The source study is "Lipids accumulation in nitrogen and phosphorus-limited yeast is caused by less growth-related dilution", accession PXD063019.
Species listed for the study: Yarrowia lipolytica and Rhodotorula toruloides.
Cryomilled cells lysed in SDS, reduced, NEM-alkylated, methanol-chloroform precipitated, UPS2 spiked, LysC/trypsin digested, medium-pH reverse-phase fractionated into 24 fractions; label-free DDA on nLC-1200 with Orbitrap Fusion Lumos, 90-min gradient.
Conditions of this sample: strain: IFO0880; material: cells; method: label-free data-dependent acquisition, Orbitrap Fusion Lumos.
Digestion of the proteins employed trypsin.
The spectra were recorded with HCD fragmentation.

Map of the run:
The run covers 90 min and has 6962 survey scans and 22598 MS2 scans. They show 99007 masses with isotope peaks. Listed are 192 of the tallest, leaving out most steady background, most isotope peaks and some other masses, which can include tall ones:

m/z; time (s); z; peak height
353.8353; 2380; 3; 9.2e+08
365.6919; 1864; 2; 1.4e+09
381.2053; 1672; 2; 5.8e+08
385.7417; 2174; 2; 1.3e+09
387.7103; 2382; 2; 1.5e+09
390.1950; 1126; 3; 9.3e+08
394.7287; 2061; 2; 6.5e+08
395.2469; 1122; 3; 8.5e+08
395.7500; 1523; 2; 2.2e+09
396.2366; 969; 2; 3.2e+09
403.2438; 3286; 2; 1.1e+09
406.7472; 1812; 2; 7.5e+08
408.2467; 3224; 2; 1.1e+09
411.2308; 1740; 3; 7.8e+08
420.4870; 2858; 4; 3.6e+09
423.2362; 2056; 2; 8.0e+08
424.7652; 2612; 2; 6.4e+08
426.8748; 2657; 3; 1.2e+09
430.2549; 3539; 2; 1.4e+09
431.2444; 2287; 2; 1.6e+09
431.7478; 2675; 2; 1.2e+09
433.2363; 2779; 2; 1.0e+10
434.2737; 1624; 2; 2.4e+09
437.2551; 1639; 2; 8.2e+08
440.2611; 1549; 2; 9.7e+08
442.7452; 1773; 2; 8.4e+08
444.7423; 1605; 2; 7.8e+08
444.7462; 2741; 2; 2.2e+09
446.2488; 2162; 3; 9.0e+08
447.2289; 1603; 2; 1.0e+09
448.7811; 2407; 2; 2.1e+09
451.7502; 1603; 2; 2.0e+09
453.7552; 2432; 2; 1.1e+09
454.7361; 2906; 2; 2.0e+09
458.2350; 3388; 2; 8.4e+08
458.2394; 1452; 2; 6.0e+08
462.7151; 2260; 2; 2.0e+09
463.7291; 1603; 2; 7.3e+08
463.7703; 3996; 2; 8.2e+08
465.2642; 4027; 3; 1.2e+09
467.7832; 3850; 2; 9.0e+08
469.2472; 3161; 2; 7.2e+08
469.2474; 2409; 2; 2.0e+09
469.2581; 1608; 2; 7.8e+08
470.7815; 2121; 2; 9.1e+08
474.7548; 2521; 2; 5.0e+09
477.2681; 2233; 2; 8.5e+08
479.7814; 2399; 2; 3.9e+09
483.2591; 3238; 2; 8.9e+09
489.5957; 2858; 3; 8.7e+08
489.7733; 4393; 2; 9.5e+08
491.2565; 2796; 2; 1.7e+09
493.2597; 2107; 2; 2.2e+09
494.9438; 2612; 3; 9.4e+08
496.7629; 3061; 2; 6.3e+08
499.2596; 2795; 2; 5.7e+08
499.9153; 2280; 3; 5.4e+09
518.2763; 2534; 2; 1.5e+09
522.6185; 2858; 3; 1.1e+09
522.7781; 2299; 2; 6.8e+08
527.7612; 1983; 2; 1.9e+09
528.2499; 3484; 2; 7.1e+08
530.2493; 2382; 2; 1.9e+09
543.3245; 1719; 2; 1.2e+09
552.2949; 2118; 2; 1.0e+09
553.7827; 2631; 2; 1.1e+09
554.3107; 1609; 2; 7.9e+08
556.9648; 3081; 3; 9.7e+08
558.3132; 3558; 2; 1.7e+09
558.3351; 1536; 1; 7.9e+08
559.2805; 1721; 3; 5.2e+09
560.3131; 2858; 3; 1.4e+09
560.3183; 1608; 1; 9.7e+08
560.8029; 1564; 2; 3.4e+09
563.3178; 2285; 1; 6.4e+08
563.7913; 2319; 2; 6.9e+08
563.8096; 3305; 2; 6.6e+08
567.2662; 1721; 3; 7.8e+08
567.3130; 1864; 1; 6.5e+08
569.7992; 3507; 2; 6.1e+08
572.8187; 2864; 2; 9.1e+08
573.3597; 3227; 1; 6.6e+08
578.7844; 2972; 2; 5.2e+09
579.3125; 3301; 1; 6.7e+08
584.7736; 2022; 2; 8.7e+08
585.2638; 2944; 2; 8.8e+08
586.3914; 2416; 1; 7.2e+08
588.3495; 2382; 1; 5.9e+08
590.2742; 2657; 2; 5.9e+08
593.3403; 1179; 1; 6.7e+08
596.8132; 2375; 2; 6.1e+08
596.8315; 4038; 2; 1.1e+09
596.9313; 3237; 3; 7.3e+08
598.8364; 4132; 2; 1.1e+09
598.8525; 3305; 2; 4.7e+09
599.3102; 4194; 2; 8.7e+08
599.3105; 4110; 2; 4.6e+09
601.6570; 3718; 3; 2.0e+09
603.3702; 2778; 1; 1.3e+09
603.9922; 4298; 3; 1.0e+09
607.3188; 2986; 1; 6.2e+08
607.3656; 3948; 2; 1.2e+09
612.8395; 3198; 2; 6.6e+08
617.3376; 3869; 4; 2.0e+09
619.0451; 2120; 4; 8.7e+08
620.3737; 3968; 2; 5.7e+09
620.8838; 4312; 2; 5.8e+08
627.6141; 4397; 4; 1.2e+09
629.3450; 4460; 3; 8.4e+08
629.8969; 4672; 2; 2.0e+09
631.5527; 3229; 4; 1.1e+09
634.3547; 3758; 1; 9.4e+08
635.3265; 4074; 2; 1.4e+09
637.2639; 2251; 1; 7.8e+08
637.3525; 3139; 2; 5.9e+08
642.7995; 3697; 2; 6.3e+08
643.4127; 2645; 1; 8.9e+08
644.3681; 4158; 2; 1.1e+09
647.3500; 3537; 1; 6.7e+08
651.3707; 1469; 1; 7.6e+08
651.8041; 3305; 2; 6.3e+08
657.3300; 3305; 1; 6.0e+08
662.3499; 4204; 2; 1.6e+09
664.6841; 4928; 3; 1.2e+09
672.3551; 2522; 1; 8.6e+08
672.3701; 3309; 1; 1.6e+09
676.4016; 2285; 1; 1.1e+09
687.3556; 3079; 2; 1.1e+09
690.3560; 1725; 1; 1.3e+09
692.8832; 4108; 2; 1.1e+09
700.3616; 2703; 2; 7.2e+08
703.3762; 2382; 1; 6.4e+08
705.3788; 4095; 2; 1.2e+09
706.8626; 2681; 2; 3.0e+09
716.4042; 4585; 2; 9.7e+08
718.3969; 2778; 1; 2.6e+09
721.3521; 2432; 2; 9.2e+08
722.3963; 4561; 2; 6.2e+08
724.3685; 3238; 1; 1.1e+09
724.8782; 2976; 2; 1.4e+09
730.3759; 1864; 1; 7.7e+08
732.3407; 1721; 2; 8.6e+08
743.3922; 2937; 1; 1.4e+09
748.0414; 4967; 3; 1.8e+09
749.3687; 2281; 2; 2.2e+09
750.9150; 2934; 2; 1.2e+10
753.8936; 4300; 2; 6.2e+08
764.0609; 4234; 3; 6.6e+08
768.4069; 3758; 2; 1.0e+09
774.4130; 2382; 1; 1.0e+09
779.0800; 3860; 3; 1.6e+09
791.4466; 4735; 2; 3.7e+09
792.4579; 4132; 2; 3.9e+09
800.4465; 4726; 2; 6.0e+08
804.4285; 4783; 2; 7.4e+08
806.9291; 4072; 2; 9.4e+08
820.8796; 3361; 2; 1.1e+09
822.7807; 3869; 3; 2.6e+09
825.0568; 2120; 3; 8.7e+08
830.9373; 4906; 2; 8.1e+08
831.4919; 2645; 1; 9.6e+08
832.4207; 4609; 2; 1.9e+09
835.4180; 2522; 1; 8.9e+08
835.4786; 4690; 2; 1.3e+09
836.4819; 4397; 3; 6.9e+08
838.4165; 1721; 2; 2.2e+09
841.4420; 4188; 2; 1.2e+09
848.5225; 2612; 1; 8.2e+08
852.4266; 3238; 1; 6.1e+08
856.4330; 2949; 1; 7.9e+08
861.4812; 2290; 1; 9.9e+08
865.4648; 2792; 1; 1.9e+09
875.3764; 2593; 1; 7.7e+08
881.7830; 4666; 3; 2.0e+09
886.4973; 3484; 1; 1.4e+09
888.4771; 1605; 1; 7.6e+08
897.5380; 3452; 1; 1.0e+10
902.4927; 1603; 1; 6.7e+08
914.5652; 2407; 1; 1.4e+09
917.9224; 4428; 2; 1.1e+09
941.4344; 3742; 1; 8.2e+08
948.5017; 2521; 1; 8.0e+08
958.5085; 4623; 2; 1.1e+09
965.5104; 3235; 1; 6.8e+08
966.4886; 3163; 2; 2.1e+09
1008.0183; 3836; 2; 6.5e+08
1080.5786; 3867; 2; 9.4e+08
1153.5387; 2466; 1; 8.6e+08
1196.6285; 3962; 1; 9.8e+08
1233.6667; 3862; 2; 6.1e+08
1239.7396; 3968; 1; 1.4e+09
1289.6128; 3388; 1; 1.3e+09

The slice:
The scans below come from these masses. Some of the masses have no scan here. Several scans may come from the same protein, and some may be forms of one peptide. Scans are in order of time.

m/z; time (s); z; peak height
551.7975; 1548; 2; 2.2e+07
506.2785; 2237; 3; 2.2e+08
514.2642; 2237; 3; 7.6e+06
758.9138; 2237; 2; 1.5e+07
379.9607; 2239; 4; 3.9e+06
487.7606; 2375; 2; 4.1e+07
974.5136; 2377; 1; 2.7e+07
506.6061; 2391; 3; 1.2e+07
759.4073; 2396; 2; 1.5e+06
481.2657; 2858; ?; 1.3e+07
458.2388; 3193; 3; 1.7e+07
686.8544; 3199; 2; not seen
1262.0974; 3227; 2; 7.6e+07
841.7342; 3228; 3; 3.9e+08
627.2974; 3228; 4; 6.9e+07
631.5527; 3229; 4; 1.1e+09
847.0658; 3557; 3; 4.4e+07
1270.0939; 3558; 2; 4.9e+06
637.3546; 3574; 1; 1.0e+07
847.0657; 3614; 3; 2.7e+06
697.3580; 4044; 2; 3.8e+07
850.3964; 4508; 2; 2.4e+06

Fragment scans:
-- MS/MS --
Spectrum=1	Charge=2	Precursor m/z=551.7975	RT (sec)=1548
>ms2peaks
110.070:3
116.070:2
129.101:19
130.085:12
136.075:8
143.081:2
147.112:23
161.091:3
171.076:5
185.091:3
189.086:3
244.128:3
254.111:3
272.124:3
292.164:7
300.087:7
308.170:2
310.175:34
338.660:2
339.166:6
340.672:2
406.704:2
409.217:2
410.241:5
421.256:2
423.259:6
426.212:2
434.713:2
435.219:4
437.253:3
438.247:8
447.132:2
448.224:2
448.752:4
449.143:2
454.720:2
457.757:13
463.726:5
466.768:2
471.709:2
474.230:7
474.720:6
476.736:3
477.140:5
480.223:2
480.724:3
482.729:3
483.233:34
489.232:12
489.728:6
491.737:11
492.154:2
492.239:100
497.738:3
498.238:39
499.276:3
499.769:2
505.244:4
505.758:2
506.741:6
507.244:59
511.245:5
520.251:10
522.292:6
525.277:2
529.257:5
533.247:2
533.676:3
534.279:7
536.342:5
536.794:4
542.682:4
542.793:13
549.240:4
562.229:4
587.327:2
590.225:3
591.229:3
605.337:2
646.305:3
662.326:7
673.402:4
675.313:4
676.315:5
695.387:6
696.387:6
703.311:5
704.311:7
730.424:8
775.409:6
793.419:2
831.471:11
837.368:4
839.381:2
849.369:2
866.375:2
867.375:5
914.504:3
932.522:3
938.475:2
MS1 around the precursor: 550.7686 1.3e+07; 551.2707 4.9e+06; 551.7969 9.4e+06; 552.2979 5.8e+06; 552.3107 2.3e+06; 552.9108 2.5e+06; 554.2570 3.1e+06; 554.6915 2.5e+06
Labelled peaks: 147.112 is y1 +K; 310.175 is y2 +Y; 423.259 is y3 +I; 536.342 is y4 +L; 673.402 is y5 +H; 730.424 is y6 +G; 831.471 is y7 +T; 914.504 is y8 +T(-h2o); 457.757 is y8++; 189.086 is b2 +ST; 272.124 is b3 +T(-h2o); 340.672 is b7++; 793.419 is b8 +I; 129.101 is y1-H2O; 130.085 is y1-NH3; 292.164 is y2-H2O; 448.752 is y8-H2O++; 499.276 is y9-H2O++; 499.769 is y9-NH3++; 171.076 is b2-H2O; 254.111 is b3-H2O; 549.240 is b6-H2O; 662.326 is b7-H2O; 775.409 is b8-H2O; 938.475 is b9-H2O; 161.091 is a2; 244.128 is a3; 542.793 is precursor-H2O++; 308.170 is int GHL; 409.217 is int TGHL; 421.256 is int GHLI; 110.070 is imm(H); 136.075 is imm(Y)
Possible sequences:
1. STT(-h2o)TGHLIYK	50%
2. ST(-h2o)TTGHLIYK	25%
3. S(-h2o)TTTGHLIYK	15%

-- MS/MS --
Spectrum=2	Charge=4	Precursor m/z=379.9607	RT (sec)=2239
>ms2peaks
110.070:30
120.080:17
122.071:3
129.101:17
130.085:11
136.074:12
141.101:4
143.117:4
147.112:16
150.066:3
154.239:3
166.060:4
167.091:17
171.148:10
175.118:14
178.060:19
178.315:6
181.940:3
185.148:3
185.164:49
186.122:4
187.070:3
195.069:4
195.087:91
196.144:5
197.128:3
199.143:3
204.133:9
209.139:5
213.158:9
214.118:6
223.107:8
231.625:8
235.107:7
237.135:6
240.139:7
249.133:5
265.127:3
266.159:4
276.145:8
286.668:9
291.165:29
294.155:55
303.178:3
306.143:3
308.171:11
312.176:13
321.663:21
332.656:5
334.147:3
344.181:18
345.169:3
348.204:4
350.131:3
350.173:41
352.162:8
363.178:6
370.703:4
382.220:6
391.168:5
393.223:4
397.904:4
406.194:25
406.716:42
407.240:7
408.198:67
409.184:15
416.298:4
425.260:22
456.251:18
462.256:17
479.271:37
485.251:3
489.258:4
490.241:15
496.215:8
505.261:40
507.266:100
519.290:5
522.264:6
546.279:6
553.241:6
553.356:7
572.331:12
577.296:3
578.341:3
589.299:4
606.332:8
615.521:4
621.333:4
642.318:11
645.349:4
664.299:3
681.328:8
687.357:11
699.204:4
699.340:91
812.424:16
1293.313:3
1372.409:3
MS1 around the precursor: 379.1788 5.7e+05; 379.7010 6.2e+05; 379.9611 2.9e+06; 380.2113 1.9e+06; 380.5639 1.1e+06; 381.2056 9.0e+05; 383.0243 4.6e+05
Labelled peaks: 147.112 is y1 +K; 204.133 is y2 +G; 291.165 is y3 +S; 406.194 is y4 +D; 505.261 is y5 +V; 642.318 is y6 +H; 321.663 is y6++; 699.340 is y7 +G; 350.173 is y7++; 812.424 is y8 +I; 406.716 is y8++; 456.251 is y9++ +V; 195.087 is b2 +GH; 294.155 is b3 +V; 408.198 is b4 +N; 507.266 is b5 +V; 606.332 is b6 +V; 129.101 is y1-H2O; 130.085 is y1-NH3; 186.122 is y2-H2O; 681.328 is y7-H2O; 276.145 is b3-H2O; 391.168 is b4-NH3; 489.258 is b5-H2O; 490.241 is b5-NH3; 167.091 is a2; 266.159 is a3; 479.271 is a5; 578.341 is a6; 171.148 is int VV-CO; 185.164 is int VI-CO; 199.143 is int VV; 209.139 is int HV-CO; 213.158 is int VI; 214.118 is int VN; 237.135 is int HV; 308.171 is int IGH; 352.162 is int HVD; 407.240 is int VIGH; 409.184 is int GHVD; 110.070 is imm(H)
Possible sequences:
1. GHVNVVVIGHVDSGK	99%

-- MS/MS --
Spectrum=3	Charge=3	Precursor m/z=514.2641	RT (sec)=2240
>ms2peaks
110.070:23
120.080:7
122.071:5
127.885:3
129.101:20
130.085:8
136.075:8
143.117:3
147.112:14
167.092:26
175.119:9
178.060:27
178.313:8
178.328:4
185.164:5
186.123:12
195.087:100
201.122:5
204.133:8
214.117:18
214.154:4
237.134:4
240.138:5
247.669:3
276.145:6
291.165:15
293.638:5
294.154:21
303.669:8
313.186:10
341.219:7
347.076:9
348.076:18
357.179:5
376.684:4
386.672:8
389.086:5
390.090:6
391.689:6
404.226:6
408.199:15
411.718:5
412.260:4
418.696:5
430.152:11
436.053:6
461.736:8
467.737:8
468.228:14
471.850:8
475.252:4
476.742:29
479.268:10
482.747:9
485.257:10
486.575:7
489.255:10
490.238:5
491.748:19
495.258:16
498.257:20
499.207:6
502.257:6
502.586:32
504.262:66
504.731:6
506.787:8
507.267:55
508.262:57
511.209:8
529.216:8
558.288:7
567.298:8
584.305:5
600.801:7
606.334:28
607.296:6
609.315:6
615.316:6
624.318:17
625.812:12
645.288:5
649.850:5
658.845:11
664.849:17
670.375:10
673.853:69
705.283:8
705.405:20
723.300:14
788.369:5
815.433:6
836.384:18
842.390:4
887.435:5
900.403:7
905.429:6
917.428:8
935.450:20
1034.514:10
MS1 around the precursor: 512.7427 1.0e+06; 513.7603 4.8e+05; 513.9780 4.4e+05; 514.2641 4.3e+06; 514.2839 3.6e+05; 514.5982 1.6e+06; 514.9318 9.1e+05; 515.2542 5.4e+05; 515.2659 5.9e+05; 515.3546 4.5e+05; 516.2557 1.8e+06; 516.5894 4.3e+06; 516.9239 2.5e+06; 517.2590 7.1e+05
Against scan 2, the neutral mass is about 23.96 Da heavier. The peaks in common include scan 2's b2, b3, b4, b5, b6, y1, y2 and y3. Shifted by that mass, divided by the ion's charge: that scan's y4 to 430.152, y5 to 529.216, y7 to 723.300, y8 to 836.384, y8++ to 418.696.
Labelled peaks: 147.112 is y1 +K; 204.133 is y2 +G; 291.165 is y3 +S; 430.152 is y4 +D(al); 529.216 is y5 +V; 723.300 is y7 +GH; 836.384 is y8 +I; 418.696 is y8++; 935.450 is y9 +V; 468.228 is y9++; 1034.514 is y10 +V; 567.298 is y11++ +V; 624.318 is y12++ +N; 673.853 is y13++ +V; 495.258 is y14+++ +H; 195.087 is b2 +GH; 294.154 is b3 +V; 408.199 is b4 +N; 507.267 is b5 +V; 606.334 is b6 +V; 303.669 is b6++; 705.405 is b7 +V; 506.787 is b10++ +IGH; 625.812 is b12++ +VD(al); 129.101 is y1-H2O; 130.085 is y1-NH3; 186.123 is y2-H2O; 511.209 is y5-H2O; 705.283 is y7-H2O; 917.428 is y9-H2O; 558.288 is y11-H2O++; 615.316 is y12-H2O++; 664.849 is y13-H2O++; 276.145 is b3-H2O; 489.255 is b5-H2O; 490.238 is b5-NH3; 167.092 is a2; 479.268 is a5; 508.262 is precursor-H2O+++; 214.117 is int VN; 237.134 is int HV; 313.186 is int VNV; 110.070 is imm(H)
Possible sequences:
1. GHVNVVVIGHVDSGK + an aluminium ion in place of three protons (+23.958 Da) (site open)	90%

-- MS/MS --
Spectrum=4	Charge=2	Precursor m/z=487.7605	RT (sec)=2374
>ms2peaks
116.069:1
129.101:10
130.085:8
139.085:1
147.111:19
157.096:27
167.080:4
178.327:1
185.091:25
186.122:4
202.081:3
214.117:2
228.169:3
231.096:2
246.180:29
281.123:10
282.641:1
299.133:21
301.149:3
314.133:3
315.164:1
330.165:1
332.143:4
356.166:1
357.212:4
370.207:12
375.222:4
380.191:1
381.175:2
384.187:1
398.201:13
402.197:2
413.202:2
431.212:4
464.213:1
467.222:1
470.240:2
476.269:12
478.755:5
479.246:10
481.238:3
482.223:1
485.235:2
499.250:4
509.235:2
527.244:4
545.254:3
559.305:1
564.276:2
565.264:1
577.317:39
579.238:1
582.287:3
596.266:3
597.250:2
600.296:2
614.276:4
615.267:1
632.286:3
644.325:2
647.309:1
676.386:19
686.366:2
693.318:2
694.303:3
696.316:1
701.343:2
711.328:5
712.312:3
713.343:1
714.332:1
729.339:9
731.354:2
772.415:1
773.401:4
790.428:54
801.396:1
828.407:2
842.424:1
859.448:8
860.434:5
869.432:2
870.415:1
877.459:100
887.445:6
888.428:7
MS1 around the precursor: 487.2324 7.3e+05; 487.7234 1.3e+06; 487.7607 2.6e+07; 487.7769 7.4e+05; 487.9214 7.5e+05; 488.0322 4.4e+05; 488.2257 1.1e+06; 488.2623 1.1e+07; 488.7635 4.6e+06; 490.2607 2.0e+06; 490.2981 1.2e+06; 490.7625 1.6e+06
Labelled peaks: 147.111 is y1 +K; 246.180 is y2 +V; 375.222 is y3 +E; 476.269 is y4 +T; 577.317 is y5 +T; 676.386 is y6 +V; 790.428 is y7 +N; 877.459 is y8 +S; 185.091 is b2 +PS; 299.133 is b3 +N; 398.201 is b4 +V; 499.250 is b5 +T; 600.296 is b6 +T; 729.339 is b7 +E; 828.407 is b8 +V; 129.101 is y1-H2O; 130.085 is y1-NH3; 228.169 is y2-H2O; 357.212 is y3-H2O; 559.305 is y5-H2O; 772.415 is y7-H2O; 773.401 is y7-NH3; 859.448 is y8-H2O; 860.434 is y8-NH3; 167.080 is b2-H2O; 281.123 is b3-H2O; 380.191 is b4-H2O; 381.175 is b4-NH3; 481.238 is b5-H2O; 482.223 is b5-NH3; 582.287 is b6-H2O; 711.328 is b7-H2O; 712.312 is b7-NH3; 157.096 is a2; 370.207 is a4; 701.343 is a7; 478.755 is precursor-H2O++; 479.246 is precursor-NH3++; 186.122 is int NV-CO; 202.081 is int SN; 214.117 is int NV; 231.096 is int TE; 301.149 is int SNV; 314.133 is int TTE-H2O; 315.164 is int NVT; 330.165 is int TEV; 332.143 is int TTE; 402.197 is int SNVT; 431.212 is int VTTE
Possible sequences:
1. PSNVTTEVK	99%

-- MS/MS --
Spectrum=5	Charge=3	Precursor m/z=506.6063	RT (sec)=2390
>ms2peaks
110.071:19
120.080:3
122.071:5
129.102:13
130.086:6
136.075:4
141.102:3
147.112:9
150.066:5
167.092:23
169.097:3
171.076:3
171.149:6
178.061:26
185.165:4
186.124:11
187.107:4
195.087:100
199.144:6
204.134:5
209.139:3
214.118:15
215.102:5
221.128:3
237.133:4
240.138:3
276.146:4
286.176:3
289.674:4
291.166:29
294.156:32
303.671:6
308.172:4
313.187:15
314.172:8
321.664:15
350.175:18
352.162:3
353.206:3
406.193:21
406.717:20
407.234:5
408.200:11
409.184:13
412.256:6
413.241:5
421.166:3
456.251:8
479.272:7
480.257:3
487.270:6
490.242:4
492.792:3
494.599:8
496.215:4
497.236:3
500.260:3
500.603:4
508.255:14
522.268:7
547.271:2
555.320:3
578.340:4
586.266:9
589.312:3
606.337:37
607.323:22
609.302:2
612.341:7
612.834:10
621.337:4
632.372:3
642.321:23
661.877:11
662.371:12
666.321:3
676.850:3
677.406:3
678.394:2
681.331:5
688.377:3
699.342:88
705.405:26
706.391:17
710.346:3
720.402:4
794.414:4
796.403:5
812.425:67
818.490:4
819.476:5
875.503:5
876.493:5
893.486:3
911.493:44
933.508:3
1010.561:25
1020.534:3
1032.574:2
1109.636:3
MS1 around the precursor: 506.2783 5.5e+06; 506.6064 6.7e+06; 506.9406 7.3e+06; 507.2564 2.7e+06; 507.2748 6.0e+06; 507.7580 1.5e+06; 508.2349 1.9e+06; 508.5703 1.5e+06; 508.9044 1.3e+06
Compared with scan 2, the neutral mass is about 0.98 Da heavier. The peaks in common include scan 2's y4, y6, y6++, y7, y7++, y8, y8++ and y9++. Moved by the same mass: scan 2's b4 to 409.184, b5 to 508.255, b6 to 607.323.
Labelled peaks: 147.112 is y1 +K; 204.134 is y2 +G; 291.166 is y3 +S; 406.193 is y4 +D; 642.321 is y6 +HV; 321.664 is y6++; 699.342 is y7 +G; 350.175 is y7++; 812.425 is y8 +I; 406.717 is y8++; 911.493 is y9 +V; 456.251 is y9++; 1010.561 is y10 +V; 1109.636 is y11 +V; 555.320 is y11++; 612.834 is y12++ +N(deam); 662.371 is y13++ +V; 195.087 is b2 +GH; 294.156 is b3 +V; 409.184 is b4 +N(deam); 508.255 is b5 +V; 607.323 is b6 +V; 706.391 is b7 +V; 819.476 is b8 +I; 876.493 is b9 +G; 129.102 is y1-H2O; 130.086 is y1-NH3; 186.124 is y2-H2O; 187.107 is y2-NH3; 681.331 is y7-H2O; 794.414 is y8-H2O; 893.486 is y9-H2O; 276.146 is b3-H2O; 490.242 is b5-H2O; 589.312 is b6-H2O; 688.377 is b7-H2O; 167.092 is a2; 480.257 is a5; 678.394 is a7; 500.603 is precursor-H2O+++; 171.149 is int VV-CO; 199.144 is int VV; 209.139 is int HV-CO; 215.102 is int VN(deam); 237.133 is int HV; 308.172 is int IGH; 314.172 is int VN(deam)V; 352.162 is int HVN(deam); 413.241 is int VN(deam)VV; 110.071 is imm(H)
Possible sequences:
1. GHVN(deam)VVVIGHVDSGK	99%

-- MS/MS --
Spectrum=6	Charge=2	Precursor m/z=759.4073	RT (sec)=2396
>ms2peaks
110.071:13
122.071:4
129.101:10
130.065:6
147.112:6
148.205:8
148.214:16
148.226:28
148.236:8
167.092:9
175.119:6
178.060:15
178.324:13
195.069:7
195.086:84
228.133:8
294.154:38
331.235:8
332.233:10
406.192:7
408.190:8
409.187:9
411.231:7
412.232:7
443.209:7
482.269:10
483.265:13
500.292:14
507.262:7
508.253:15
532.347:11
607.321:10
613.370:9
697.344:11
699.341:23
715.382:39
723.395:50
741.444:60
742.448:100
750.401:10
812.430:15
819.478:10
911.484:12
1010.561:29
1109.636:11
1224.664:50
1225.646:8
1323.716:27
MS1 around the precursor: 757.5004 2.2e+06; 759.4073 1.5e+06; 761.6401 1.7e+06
Same neutral mass as scan 5, at another charge and at about the same time. The peaks in common include scan 5's b8, y1, y4, y7, y8, y9, y10 and y11.
Labelled peaks: 147.112 is y1 +K; 406.192 is y4 +DSG; 699.341 is y7 +GHV; 812.430 is y8 +I; 911.484 is y9 +V; 1010.561 is y10 +V; 1109.636 is y11 +V; 1224.664 is y12 +N(deam); 1323.716 is y13 +V; 195.086 is b2 +GH; 294.154 is b3 +V; 409.187 is b4 +N(deam); 508.253 is b5 +V; 607.321 is b6 +V; 819.478 is b8 +VI; 129.101 is y1-H2O; 167.092 is a2; 750.401 is precursor-H2O++; 110.071 is imm(H)
Possible sequences:
1. GHVN(deam)VVVIGHVDSGK	99%

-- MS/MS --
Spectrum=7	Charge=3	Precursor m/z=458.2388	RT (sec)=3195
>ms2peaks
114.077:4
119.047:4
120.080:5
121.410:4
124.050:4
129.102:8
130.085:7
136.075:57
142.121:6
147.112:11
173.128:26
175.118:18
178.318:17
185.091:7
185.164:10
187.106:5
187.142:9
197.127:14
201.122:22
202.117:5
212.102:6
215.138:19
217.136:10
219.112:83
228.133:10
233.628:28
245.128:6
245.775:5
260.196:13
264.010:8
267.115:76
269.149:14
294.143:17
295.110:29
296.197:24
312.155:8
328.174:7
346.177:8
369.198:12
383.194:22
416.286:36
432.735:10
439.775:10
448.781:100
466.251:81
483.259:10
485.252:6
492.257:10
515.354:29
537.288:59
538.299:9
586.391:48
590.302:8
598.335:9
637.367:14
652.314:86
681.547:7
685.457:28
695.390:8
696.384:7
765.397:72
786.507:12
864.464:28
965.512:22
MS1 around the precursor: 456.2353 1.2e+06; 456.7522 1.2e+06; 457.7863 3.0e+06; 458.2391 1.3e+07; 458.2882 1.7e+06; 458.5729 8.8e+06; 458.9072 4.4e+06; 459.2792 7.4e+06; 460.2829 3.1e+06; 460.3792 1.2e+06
Labelled peaks: 175.118 is y1 +R; 369.198 is y3 +GH; 466.251 is y4 +P; 233.628 is y4++; 537.288 is y5 +A; 269.149 is y5++; 652.314 is y6 +D; 765.397 is y7 +I; 864.464 is y8 +V; 432.735 is y8++; 965.512 is y9 +T; 483.259 is y9++; 295.110 is b2 +YM; 590.302 is b5-H2O; 267.115 is a2; 173.128 is int TV-CO; 187.142 is int IT-CO; 197.127 is int IT-H2O; 201.122 is int TV; 215.138 is int IT; 346.177 is int MIT; 136.075 is imm(Y)
Possible sequences:
1. YMITVIDAPGHR	99%

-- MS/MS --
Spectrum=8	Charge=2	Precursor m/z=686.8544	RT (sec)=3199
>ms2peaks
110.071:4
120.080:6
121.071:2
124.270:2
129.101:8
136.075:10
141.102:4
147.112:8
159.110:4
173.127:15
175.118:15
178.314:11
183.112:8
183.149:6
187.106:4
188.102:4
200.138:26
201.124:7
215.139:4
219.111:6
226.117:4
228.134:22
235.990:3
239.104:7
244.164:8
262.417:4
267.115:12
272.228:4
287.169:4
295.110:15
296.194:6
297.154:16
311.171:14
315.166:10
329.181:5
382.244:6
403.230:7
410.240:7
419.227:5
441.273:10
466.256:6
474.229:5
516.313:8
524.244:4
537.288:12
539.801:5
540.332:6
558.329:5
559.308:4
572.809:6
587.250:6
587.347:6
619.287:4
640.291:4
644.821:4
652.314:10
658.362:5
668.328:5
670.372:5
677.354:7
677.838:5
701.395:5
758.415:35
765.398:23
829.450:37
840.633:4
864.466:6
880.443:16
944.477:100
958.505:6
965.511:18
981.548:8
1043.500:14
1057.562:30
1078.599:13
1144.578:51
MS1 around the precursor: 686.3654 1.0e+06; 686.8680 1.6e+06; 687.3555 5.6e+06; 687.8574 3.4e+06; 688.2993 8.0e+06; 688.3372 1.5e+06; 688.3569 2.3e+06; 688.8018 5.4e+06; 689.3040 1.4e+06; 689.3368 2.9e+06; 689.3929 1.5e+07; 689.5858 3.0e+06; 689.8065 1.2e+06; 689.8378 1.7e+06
Same neutral mass as scan 7, in a different charge state and at about the same time. Recurring here: scan 7's b2, y1, y4, y5, y6, y7, y8 and y9.
Labelled peaks: 175.118 is y1 +R; 466.256 is y4 +PGH; 537.288 is y5 +A; 652.314 is y6 +D; 765.398 is y7 +I; 864.466 is y8 +V; 965.511 is y9 +T; 1078.599 is y10 +I; 539.801 is y10++; 295.110 is b2 +YM; 267.115 is a2; 110.071 is imm(H); 136.075 is imm(Y)
Possible sequences:
1. YMITVIDAPGHR	99%

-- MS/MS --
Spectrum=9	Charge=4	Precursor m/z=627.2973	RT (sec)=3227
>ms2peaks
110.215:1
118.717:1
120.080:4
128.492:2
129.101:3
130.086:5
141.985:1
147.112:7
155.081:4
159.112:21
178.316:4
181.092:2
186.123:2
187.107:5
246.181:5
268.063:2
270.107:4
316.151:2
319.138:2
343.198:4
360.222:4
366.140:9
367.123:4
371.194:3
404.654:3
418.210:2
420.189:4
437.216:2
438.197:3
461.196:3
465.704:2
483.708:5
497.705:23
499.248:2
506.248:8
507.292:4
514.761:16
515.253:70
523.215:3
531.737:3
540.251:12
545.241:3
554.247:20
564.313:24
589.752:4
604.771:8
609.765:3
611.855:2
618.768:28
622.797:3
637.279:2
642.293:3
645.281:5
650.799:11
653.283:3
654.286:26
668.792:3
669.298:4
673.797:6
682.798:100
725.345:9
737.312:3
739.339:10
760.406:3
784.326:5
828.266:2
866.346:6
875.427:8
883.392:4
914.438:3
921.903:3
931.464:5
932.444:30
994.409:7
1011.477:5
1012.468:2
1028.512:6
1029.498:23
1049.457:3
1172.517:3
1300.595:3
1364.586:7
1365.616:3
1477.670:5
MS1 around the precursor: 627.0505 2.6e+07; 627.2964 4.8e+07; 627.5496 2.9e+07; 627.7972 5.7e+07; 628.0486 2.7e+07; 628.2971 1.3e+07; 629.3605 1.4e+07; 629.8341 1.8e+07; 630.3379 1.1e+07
Labelled peaks: 147.112 is y1 +K; 246.181 is y2 +V; 360.222 is y3 +N; 507.292 is y4 +F; 564.313 is y5 +G; 875.427 is y8 +DN(-nh3)V; 932.444 is y9 +G; 1029.498 is y10 +P; 515.253 is y10++; 187.107 is b2 +SV; 316.151 is b3 +E; 866.346 is b7; 994.409 is b8 +Q; 497.705 is b8++; 554.247 is b9++ +L; 618.768 is b10++ +E; 654.286 is b11++ +A; 1364.586 is b12 +G; 682.798 is b12++; 1477.670 is b13 +L; 739.339 is b13++; 129.101 is y1-H2O; 130.086 is y1-NH3; 343.198 is y3-NH3; 914.438 is y9-H2O; 1012.468 is y10-NH3; 506.248 is y10-H2O++; 545.241 is b9-H2O++; 609.765 is b10-H2O++; 645.281 is b11-H2O++; 1300.595 is b12-CH4SO; 673.797 is b12-H2O++; 159.112 is a2; 622.797 is precursor-H2O++++; 155.081 is int PG; 270.107 is int PGD; 319.138 is int GFN; 367.123 is int PGDN(-nh3); 371.194 is int EQL; 418.210 is int VGFN; 523.215 is int PGDN(-nh3)VG; 120.080 is imm(F)
Possible sequences:
1. SVEM(ox)HHEQLEAGLPGDN(-nh3)VGFNVK	45%
2. SVEMH(ox)HEQLEAGLPGDN(-nh3)VGFNVK	15%
3. SVEMHH(ox)EQLEAGLPGDN(-nh3)VGFNVK	15%

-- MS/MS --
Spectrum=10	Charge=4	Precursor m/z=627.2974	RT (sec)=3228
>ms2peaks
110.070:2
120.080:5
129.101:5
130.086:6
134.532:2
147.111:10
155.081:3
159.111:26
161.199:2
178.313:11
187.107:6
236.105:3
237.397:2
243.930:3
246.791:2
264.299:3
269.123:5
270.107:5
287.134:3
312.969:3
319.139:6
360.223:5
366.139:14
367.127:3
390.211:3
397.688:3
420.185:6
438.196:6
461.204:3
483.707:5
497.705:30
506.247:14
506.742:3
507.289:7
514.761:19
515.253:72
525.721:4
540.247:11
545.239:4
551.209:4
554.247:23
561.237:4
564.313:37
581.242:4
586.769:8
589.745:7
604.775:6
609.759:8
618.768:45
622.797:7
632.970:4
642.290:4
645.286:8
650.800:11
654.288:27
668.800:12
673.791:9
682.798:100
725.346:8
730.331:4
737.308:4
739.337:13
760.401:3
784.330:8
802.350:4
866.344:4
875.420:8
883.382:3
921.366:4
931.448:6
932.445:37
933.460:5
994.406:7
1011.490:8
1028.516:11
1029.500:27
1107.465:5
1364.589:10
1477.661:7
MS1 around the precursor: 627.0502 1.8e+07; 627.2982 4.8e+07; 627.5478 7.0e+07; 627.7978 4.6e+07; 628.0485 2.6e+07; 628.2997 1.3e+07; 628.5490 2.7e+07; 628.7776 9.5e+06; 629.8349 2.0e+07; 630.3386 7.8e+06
Labelled peaks: 147.111 is y1 +K; 360.223 is y3 +NV; 507.289 is y4 +F; 564.313 is y5 +G; 760.401 is y7 +N(-nh3)V; 875.420 is y8 +D; 932.445 is y9 +G; 1029.500 is y10 +P; 515.253 is y10++; 187.107 is b2 +SV; 737.308 is b6; 866.344 is b7 +E; 994.406 is b8 +Q; 497.705 is b8++; 554.247 is b9++ +L; 618.768 is b10++ +E; 654.288 is b11++ +A; 1364.589 is b12 +G; 682.798 is b12++; 1477.661 is b13 +L; 739.337 is b13++; 129.101 is y1-H2O; 130.086 is y1-NH3; 1011.490 is y10-H2O; 506.247 is y10-H2O++; 506.742 is y10-NH3++; 802.350 is b7-CH4SO; 545.239 is b9-H2O++; 609.759 is b10-H2O++; 645.286 is b11-H2O++; 673.791 is b12-H2O++; 730.331 is b13-H2O++; 159.111 is a2; 622.797 is precursor-H2O++++; 155.081 is int PG; 270.107 is int PGD; 319.139 is int GFN; 367.127 is int PGDN(-nh3); 110.070 is imm(H); 120.080 is imm(F)
Possible sequences:
1. SVEM(ox)HHEQLEAGLPGDN(-nh3)VGFNVK	45%
2. SVEMH(ox)HEQLEAGLPGDN(-nh3)VGFNVK	10%
3. SVEMHH(ox)EQLEAGLPGDN(-nh3)VGFNVK	10%

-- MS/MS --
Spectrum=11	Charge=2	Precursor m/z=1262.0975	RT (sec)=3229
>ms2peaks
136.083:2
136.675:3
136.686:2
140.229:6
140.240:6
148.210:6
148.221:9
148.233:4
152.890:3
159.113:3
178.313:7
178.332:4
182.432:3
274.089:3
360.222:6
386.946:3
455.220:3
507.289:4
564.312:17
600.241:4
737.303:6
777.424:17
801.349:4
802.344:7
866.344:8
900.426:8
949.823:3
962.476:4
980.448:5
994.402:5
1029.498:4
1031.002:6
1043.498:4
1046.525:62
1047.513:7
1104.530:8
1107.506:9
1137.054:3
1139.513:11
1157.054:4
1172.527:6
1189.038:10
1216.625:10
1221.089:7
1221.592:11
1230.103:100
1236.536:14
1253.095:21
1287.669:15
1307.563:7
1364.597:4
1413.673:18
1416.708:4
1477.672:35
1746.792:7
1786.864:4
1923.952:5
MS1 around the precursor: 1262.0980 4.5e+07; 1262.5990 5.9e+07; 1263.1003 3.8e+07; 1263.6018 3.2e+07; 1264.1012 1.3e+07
Labelled peaks: 360.222 is y3 +NVK; 507.289 is y4 +F; 564.312 is y5 +G; 777.424 is y7 +NV; 1046.525 is y10 +PGD; 1216.625 is y12 +GL; 1287.669 is y13 +A; 1416.708 is y14 +E; 1786.864 is y17 +EQL; 1923.952 is y18 +H; 962.476 is y18++; 1031.002 is y19++ +H; 1104.530 is y20++ +M(ox); 600.241 is b5; 737.303 is b6 +H; 866.344 is b7 +E; 994.402 is b8 +Q; 1107.506 is b9 +L; 1236.536 is b10 +E; 1307.563 is b11 +A; 1364.597 is b12 +G; 1477.672 is b13 +L; 1746.792 is b16 +PGD; 980.448 is b18++ +NV; 1139.513 is b21++ +GFN; 1189.038 is b22++ +V; 1029.498 is y10-NH3; 802.344 is b7-CH4SO; 1172.527 is b10-CH4SO; 1413.673 is b13-CH4SO; 159.113 is a2; 1230.103 is precursor-CH4SO++; 1253.095 is precursor-H2O++
Possible sequences:
1. SVEM(ox)HHEQLEAGLPGDNVGFNVK	99%

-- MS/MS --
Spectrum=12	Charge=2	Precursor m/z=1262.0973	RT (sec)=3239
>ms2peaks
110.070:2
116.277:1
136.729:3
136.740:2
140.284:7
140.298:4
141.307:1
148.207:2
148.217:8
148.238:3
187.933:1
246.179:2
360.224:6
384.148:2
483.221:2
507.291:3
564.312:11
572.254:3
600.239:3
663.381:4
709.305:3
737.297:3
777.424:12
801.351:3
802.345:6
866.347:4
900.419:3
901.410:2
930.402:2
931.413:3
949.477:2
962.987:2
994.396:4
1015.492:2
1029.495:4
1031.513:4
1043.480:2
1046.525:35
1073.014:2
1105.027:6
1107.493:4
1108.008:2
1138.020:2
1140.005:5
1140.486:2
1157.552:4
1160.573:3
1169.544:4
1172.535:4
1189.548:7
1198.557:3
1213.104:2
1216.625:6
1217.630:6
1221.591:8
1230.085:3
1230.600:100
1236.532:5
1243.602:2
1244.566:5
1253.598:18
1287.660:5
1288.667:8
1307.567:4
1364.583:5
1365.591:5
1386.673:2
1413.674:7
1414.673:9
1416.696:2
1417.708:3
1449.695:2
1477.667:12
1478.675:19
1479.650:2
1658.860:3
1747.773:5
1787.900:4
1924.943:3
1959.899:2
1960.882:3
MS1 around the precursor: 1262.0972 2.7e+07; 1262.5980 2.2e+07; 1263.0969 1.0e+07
The same precursor as scan 11 and at about the same time. Shared peaks include that scan's y3, y4, y5, y7, y10, y12, y13 and y14.
Labelled peaks: 246.179 is y2 +VK; 360.224 is y3 +N; 507.291 is y4 +F; 564.312 is y5 +G; 663.381 is y6 +V; 777.424 is y7 +N; 949.477 is y9 +GD; 1046.525 is y10 +P; 1216.625 is y12 +GL; 1287.660 is y13 +A; 1416.696 is y14 +E; 600.239 is b5; 737.297 is b6 +H; 866.347 is b7 +E; 994.396 is b8 +Q; 1107.493 is b9 +L; 1236.532 is b10 +E; 1307.567 is b11 +A; 1364.583 is b12 +G; 1477.667 is b13 +L; 1959.899 is b18; 1029.495 is y10-NH3; 802.345 is b7-CH4SO; 930.402 is b8-CH4SO; 1043.480 is b9-CH4SO; 1172.535 is b10-CH4SO; 1413.674 is b13-CH4SO; 709.305 is a6; 1253.598 is precursor-NH3++; 384.148 is int PGDN; 483.221 is int PGDNV; 110.070 is imm(H); 1217.630 is y12 isotope; 1288.667 is y13 isotope; 1365.591 is b12 isotope; 1414.673 is b13-CH4SO isotope; 1417.708 is y14 isotope; 1478.675 is b13 isotope
Possible sequences:
1. SVEM(ox)HHEQLEAGLPGDNVGFNVK	99%

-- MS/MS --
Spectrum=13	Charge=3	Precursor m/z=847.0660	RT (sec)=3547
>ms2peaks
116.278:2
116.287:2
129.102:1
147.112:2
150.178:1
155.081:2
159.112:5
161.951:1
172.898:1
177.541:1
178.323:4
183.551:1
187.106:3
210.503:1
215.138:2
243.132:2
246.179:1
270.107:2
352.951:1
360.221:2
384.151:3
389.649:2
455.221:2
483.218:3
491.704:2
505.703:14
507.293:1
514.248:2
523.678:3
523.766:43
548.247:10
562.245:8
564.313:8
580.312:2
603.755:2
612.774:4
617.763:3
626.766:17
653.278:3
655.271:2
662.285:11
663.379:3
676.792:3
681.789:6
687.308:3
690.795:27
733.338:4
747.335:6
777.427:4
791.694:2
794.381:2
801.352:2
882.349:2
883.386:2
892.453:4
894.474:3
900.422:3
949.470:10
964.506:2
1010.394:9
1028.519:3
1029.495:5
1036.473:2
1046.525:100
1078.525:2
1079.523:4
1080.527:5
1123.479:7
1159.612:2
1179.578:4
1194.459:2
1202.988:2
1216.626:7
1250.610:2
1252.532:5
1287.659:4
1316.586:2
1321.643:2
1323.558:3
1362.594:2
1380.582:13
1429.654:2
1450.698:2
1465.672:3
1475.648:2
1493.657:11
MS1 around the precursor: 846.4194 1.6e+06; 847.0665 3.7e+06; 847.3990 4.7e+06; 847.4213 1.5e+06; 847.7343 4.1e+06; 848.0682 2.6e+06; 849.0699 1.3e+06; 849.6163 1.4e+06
Relative to scan 11, the neutral mass is about 16.00 Da heavier. Shared peaks include scan 11's y3, y4, y5, y7, y10, y12 and y13. Moved by the same mass: that scan's b7 to 882.349, b8 to 1010.394, b9 to 1123.479, b10 to 1252.532, b11 to 1323.558.
Labelled peaks: 147.112 is y1 +K; 246.179 is y2 +V; 360.221 is y3 +N; 507.293 is y4 +F; 564.313 is y5 +G; 663.379 is y6 +V; 777.427 is y7 +N; 892.453 is y8 +D; 949.470 is y9 +G; 1046.525 is y10 +P; 523.766 is y10++; 1159.612 is y11 +L; 580.312 is y11++; 1216.626 is y12 +G; 1287.659 is y13 +A; 187.106 is b2 +SV; 882.349 is b7; 1010.394 is b8 +Q; 505.703 is b8++; 1123.479 is b9 +L; 562.245 is b9++; 1252.532 is b10 +E; 626.766 is b10++; 1323.558 is b11 +A; 662.285 is b11++; 1380.582 is b12 +G; 690.795 is b12++; 1493.657 is b13 +L; 747.335 is b13++; 129.102 is y1-H2O; 1028.519 is y10-H2O; 1029.495 is y10-NH3; 617.763 is b10-H2O++; 653.278 is b11-H2O++; 1362.594 is b12-H2O; 681.789 is b12-H2O++; 1475.648 is b13-H2O; 159.112 is a2; 1465.672 is a13; 155.081 is int PG; 215.138 is int LE-CO; 243.132 is int LE; 270.107 is int PGD; 384.151 is int PGDN; 483.218 is int PGDNV
Possible sequences:
1. SVEM(diox)HHEQLEAGLPGDNVGFNVK	85%

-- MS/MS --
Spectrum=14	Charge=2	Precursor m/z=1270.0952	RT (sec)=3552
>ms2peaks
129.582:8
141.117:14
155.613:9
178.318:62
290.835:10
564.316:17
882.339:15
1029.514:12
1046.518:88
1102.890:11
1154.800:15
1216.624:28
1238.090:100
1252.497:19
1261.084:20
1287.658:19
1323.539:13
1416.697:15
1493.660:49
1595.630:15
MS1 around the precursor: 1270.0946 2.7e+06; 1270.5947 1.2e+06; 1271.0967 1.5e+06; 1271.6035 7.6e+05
Labelled peaks: 564.316 is y5; 1046.518 is y10; 1216.624 is y12 +GL; 1287.658 is y13 +A; 1416.697 is y14 +E; 882.339 is b7; 1323.539 is b11; 1493.660 is b13 +GL; 1261.084 is precursor-H2O++
Possible sequences:
1. SVEM(diox)HHEQLEAGLPGDNVGFNVK	35%

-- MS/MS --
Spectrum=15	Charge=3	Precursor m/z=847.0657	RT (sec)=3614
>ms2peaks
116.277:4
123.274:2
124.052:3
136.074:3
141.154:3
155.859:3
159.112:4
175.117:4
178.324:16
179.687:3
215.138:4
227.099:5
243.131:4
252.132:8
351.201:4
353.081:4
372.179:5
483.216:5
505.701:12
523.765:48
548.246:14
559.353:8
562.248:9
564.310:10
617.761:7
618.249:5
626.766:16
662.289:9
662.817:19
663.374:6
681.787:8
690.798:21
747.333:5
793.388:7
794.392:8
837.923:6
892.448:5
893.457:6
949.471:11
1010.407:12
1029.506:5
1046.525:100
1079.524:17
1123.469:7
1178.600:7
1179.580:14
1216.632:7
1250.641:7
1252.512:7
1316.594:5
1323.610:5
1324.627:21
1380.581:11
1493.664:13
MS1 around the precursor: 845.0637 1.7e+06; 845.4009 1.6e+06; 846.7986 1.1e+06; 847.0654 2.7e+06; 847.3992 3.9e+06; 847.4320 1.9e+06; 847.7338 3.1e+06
Labelled peaks: 564.310 is y5; 663.374 is y6 +V; 892.448 is y8 +DN; 949.471 is y9 +G; 1046.525 is y10 +P; 523.765 is y10++; 1216.632 is y12 +GL; 1010.407 is b8; 505.701 is b8++; 1123.469 is b9 +L; 562.248 is b9++; 1252.512 is b10 +E; 626.766 is b10++; 662.289 is b11++ +A; 1380.581 is b12 +G; 690.798 is b12++; 1493.664 is b13 +L; 747.333 is b13++; 1029.506 is y10-NH3; 617.761 is b10-H2O++; 618.249 is b10-NH3++; 681.787 is b12-H2O++; 159.112 is a2; 483.216 is int PGDNV
Possible sequences:
1. SVEM(diox)HHEQLEAGLPGDNVGFNVK	35%

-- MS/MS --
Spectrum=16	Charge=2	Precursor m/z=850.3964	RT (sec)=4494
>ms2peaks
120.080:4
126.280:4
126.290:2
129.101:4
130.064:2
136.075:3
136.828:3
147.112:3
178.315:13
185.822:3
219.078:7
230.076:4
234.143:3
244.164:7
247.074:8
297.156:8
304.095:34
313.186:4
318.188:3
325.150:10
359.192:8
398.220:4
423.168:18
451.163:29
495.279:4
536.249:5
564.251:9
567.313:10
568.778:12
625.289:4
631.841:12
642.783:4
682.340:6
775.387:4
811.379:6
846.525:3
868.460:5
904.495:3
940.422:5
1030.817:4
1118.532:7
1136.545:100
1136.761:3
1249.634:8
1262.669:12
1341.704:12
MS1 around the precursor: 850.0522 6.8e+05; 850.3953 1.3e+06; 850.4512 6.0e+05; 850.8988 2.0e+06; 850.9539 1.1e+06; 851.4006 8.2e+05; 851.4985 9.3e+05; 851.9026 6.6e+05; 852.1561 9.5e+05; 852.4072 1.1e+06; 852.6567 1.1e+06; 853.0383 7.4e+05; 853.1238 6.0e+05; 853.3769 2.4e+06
Labelled peaks: 147.112 is y1 +K; 234.143 is y2 +S; 567.313 is y5 +GIY; 682.340 is y6 +N(deam); 811.379 is y7 +E; 940.422 is y8 +E; 1136.545 is y10 +PV; 568.778 is y10++; 1249.634 is y11 +I; 247.074 is b2 +DM; 304.095 is b3 +G; 451.163 is b4 +F; 564.251 is b5 +I; 129.101 is y1-H2O; 1118.532 is y10-H2O; 219.078 is a2; 423.168 is a4; 536.249 is a5; 120.080 is imm(F); 136.075 is imm(Y)
Possible sequences:
1. DMGFIPVEEN(deam)GIYSK	99%

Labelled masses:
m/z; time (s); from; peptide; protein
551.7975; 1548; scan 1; STT(-h2o)TGHLIYK (site uncertain); Elongation factor 1-alpha (A0A2T0AH02)
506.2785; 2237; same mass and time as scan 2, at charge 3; GHVNVVVIGHVDSGK; Elongation factor 1-alpha (A0A2T0AH02)
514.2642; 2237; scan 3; GHVNVVVIGHVDSGK + an aluminium ion in place of three protons (+23.958 Da) (site open); Elongation factor 1-alpha (A0A2T0AH02)
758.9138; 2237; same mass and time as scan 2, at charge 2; GHVNVVVIGHVDSGK; Elongation factor 1-alpha (A0A2T0AH02)
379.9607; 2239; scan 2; GHVNVVVIGHVDSGK; Elongation factor 1-alpha (A0A2T0AH02)
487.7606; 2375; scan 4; PSNVTTEVK; Elongation factor 1-alpha (A0A2T0AH02)
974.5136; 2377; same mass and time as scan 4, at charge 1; PSNVTTEVK; Elongation factor 1-alpha (A0A2T0AH02)
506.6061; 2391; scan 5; GHVN(deam)VVVIGHVDSGK; Elongation factor 1-alpha (A0A2T0AH02)
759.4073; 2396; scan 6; GHVN(deam)VVVIGHVDSGK; Elongation factor 1-alpha (A0A2T0AH02)
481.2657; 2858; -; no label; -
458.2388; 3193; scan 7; YMITVIDAPGHR; Elongation factor 1-alpha (A0A2T0AH02)
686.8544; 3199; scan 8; YMITVIDAPGHR; Elongation factor 1-alpha (A0A2T0AH02)
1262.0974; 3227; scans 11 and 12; SVEM(ox)HHEQLEAGLPGDNVGFNVK; Elongation factor 1-alpha (A0A2T0AH02)
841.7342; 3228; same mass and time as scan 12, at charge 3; SVEM(ox)HHEQLEAGLPGDNVGFNVK; Elongation factor 1-alpha (A0A2T0AH02)
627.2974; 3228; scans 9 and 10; SVEM(ox)HHEQLEAGLPGDN(-nh3)VGFNVK (only a guess); Elongation factor 1-alpha (A0A2T0AH02), if the peptide is right
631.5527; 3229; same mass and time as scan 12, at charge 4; SVEM(ox)HHEQLEAGLPGDNVGFNVK; Elongation factor 1-alpha (A0A2T0AH02)
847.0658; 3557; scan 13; SVEM(diox)HHEQLEAGLPGDNVGFNVK; Elongation factor 1-alpha (A0A2T0AH02)
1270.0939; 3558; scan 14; SVEM(diox)HHEQLEAGLPGDNVGFNVK (only a guess); Elongation factor 1-alpha (A0A2T0AH02), if the peptide is right
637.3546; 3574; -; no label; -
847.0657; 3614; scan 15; SVEM(diox)HHEQLEAGLPGDNVGFNVK (only a guess); Elongation factor 1-alpha (A0A2T0AH02), if the peptide is right
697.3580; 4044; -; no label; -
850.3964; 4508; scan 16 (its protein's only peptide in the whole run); DMGFIPVEEN(deam)GIYSK; Kinetochore protein Spc24 (A0A061B554) (rests on one peptide)

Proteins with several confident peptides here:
- Scans 1, 2, 3, 4, 5, 6, 7, 8, 11, 12 and 13: 5 peptides of Elongation factor 1-alpha (AAT19DRAFT_12693, A0A2T0AH02). These scans cover residues 6-30, 85-96 and 280-311 of its 461 residues. Scans 9, 10, 14 and 15 may belong here too.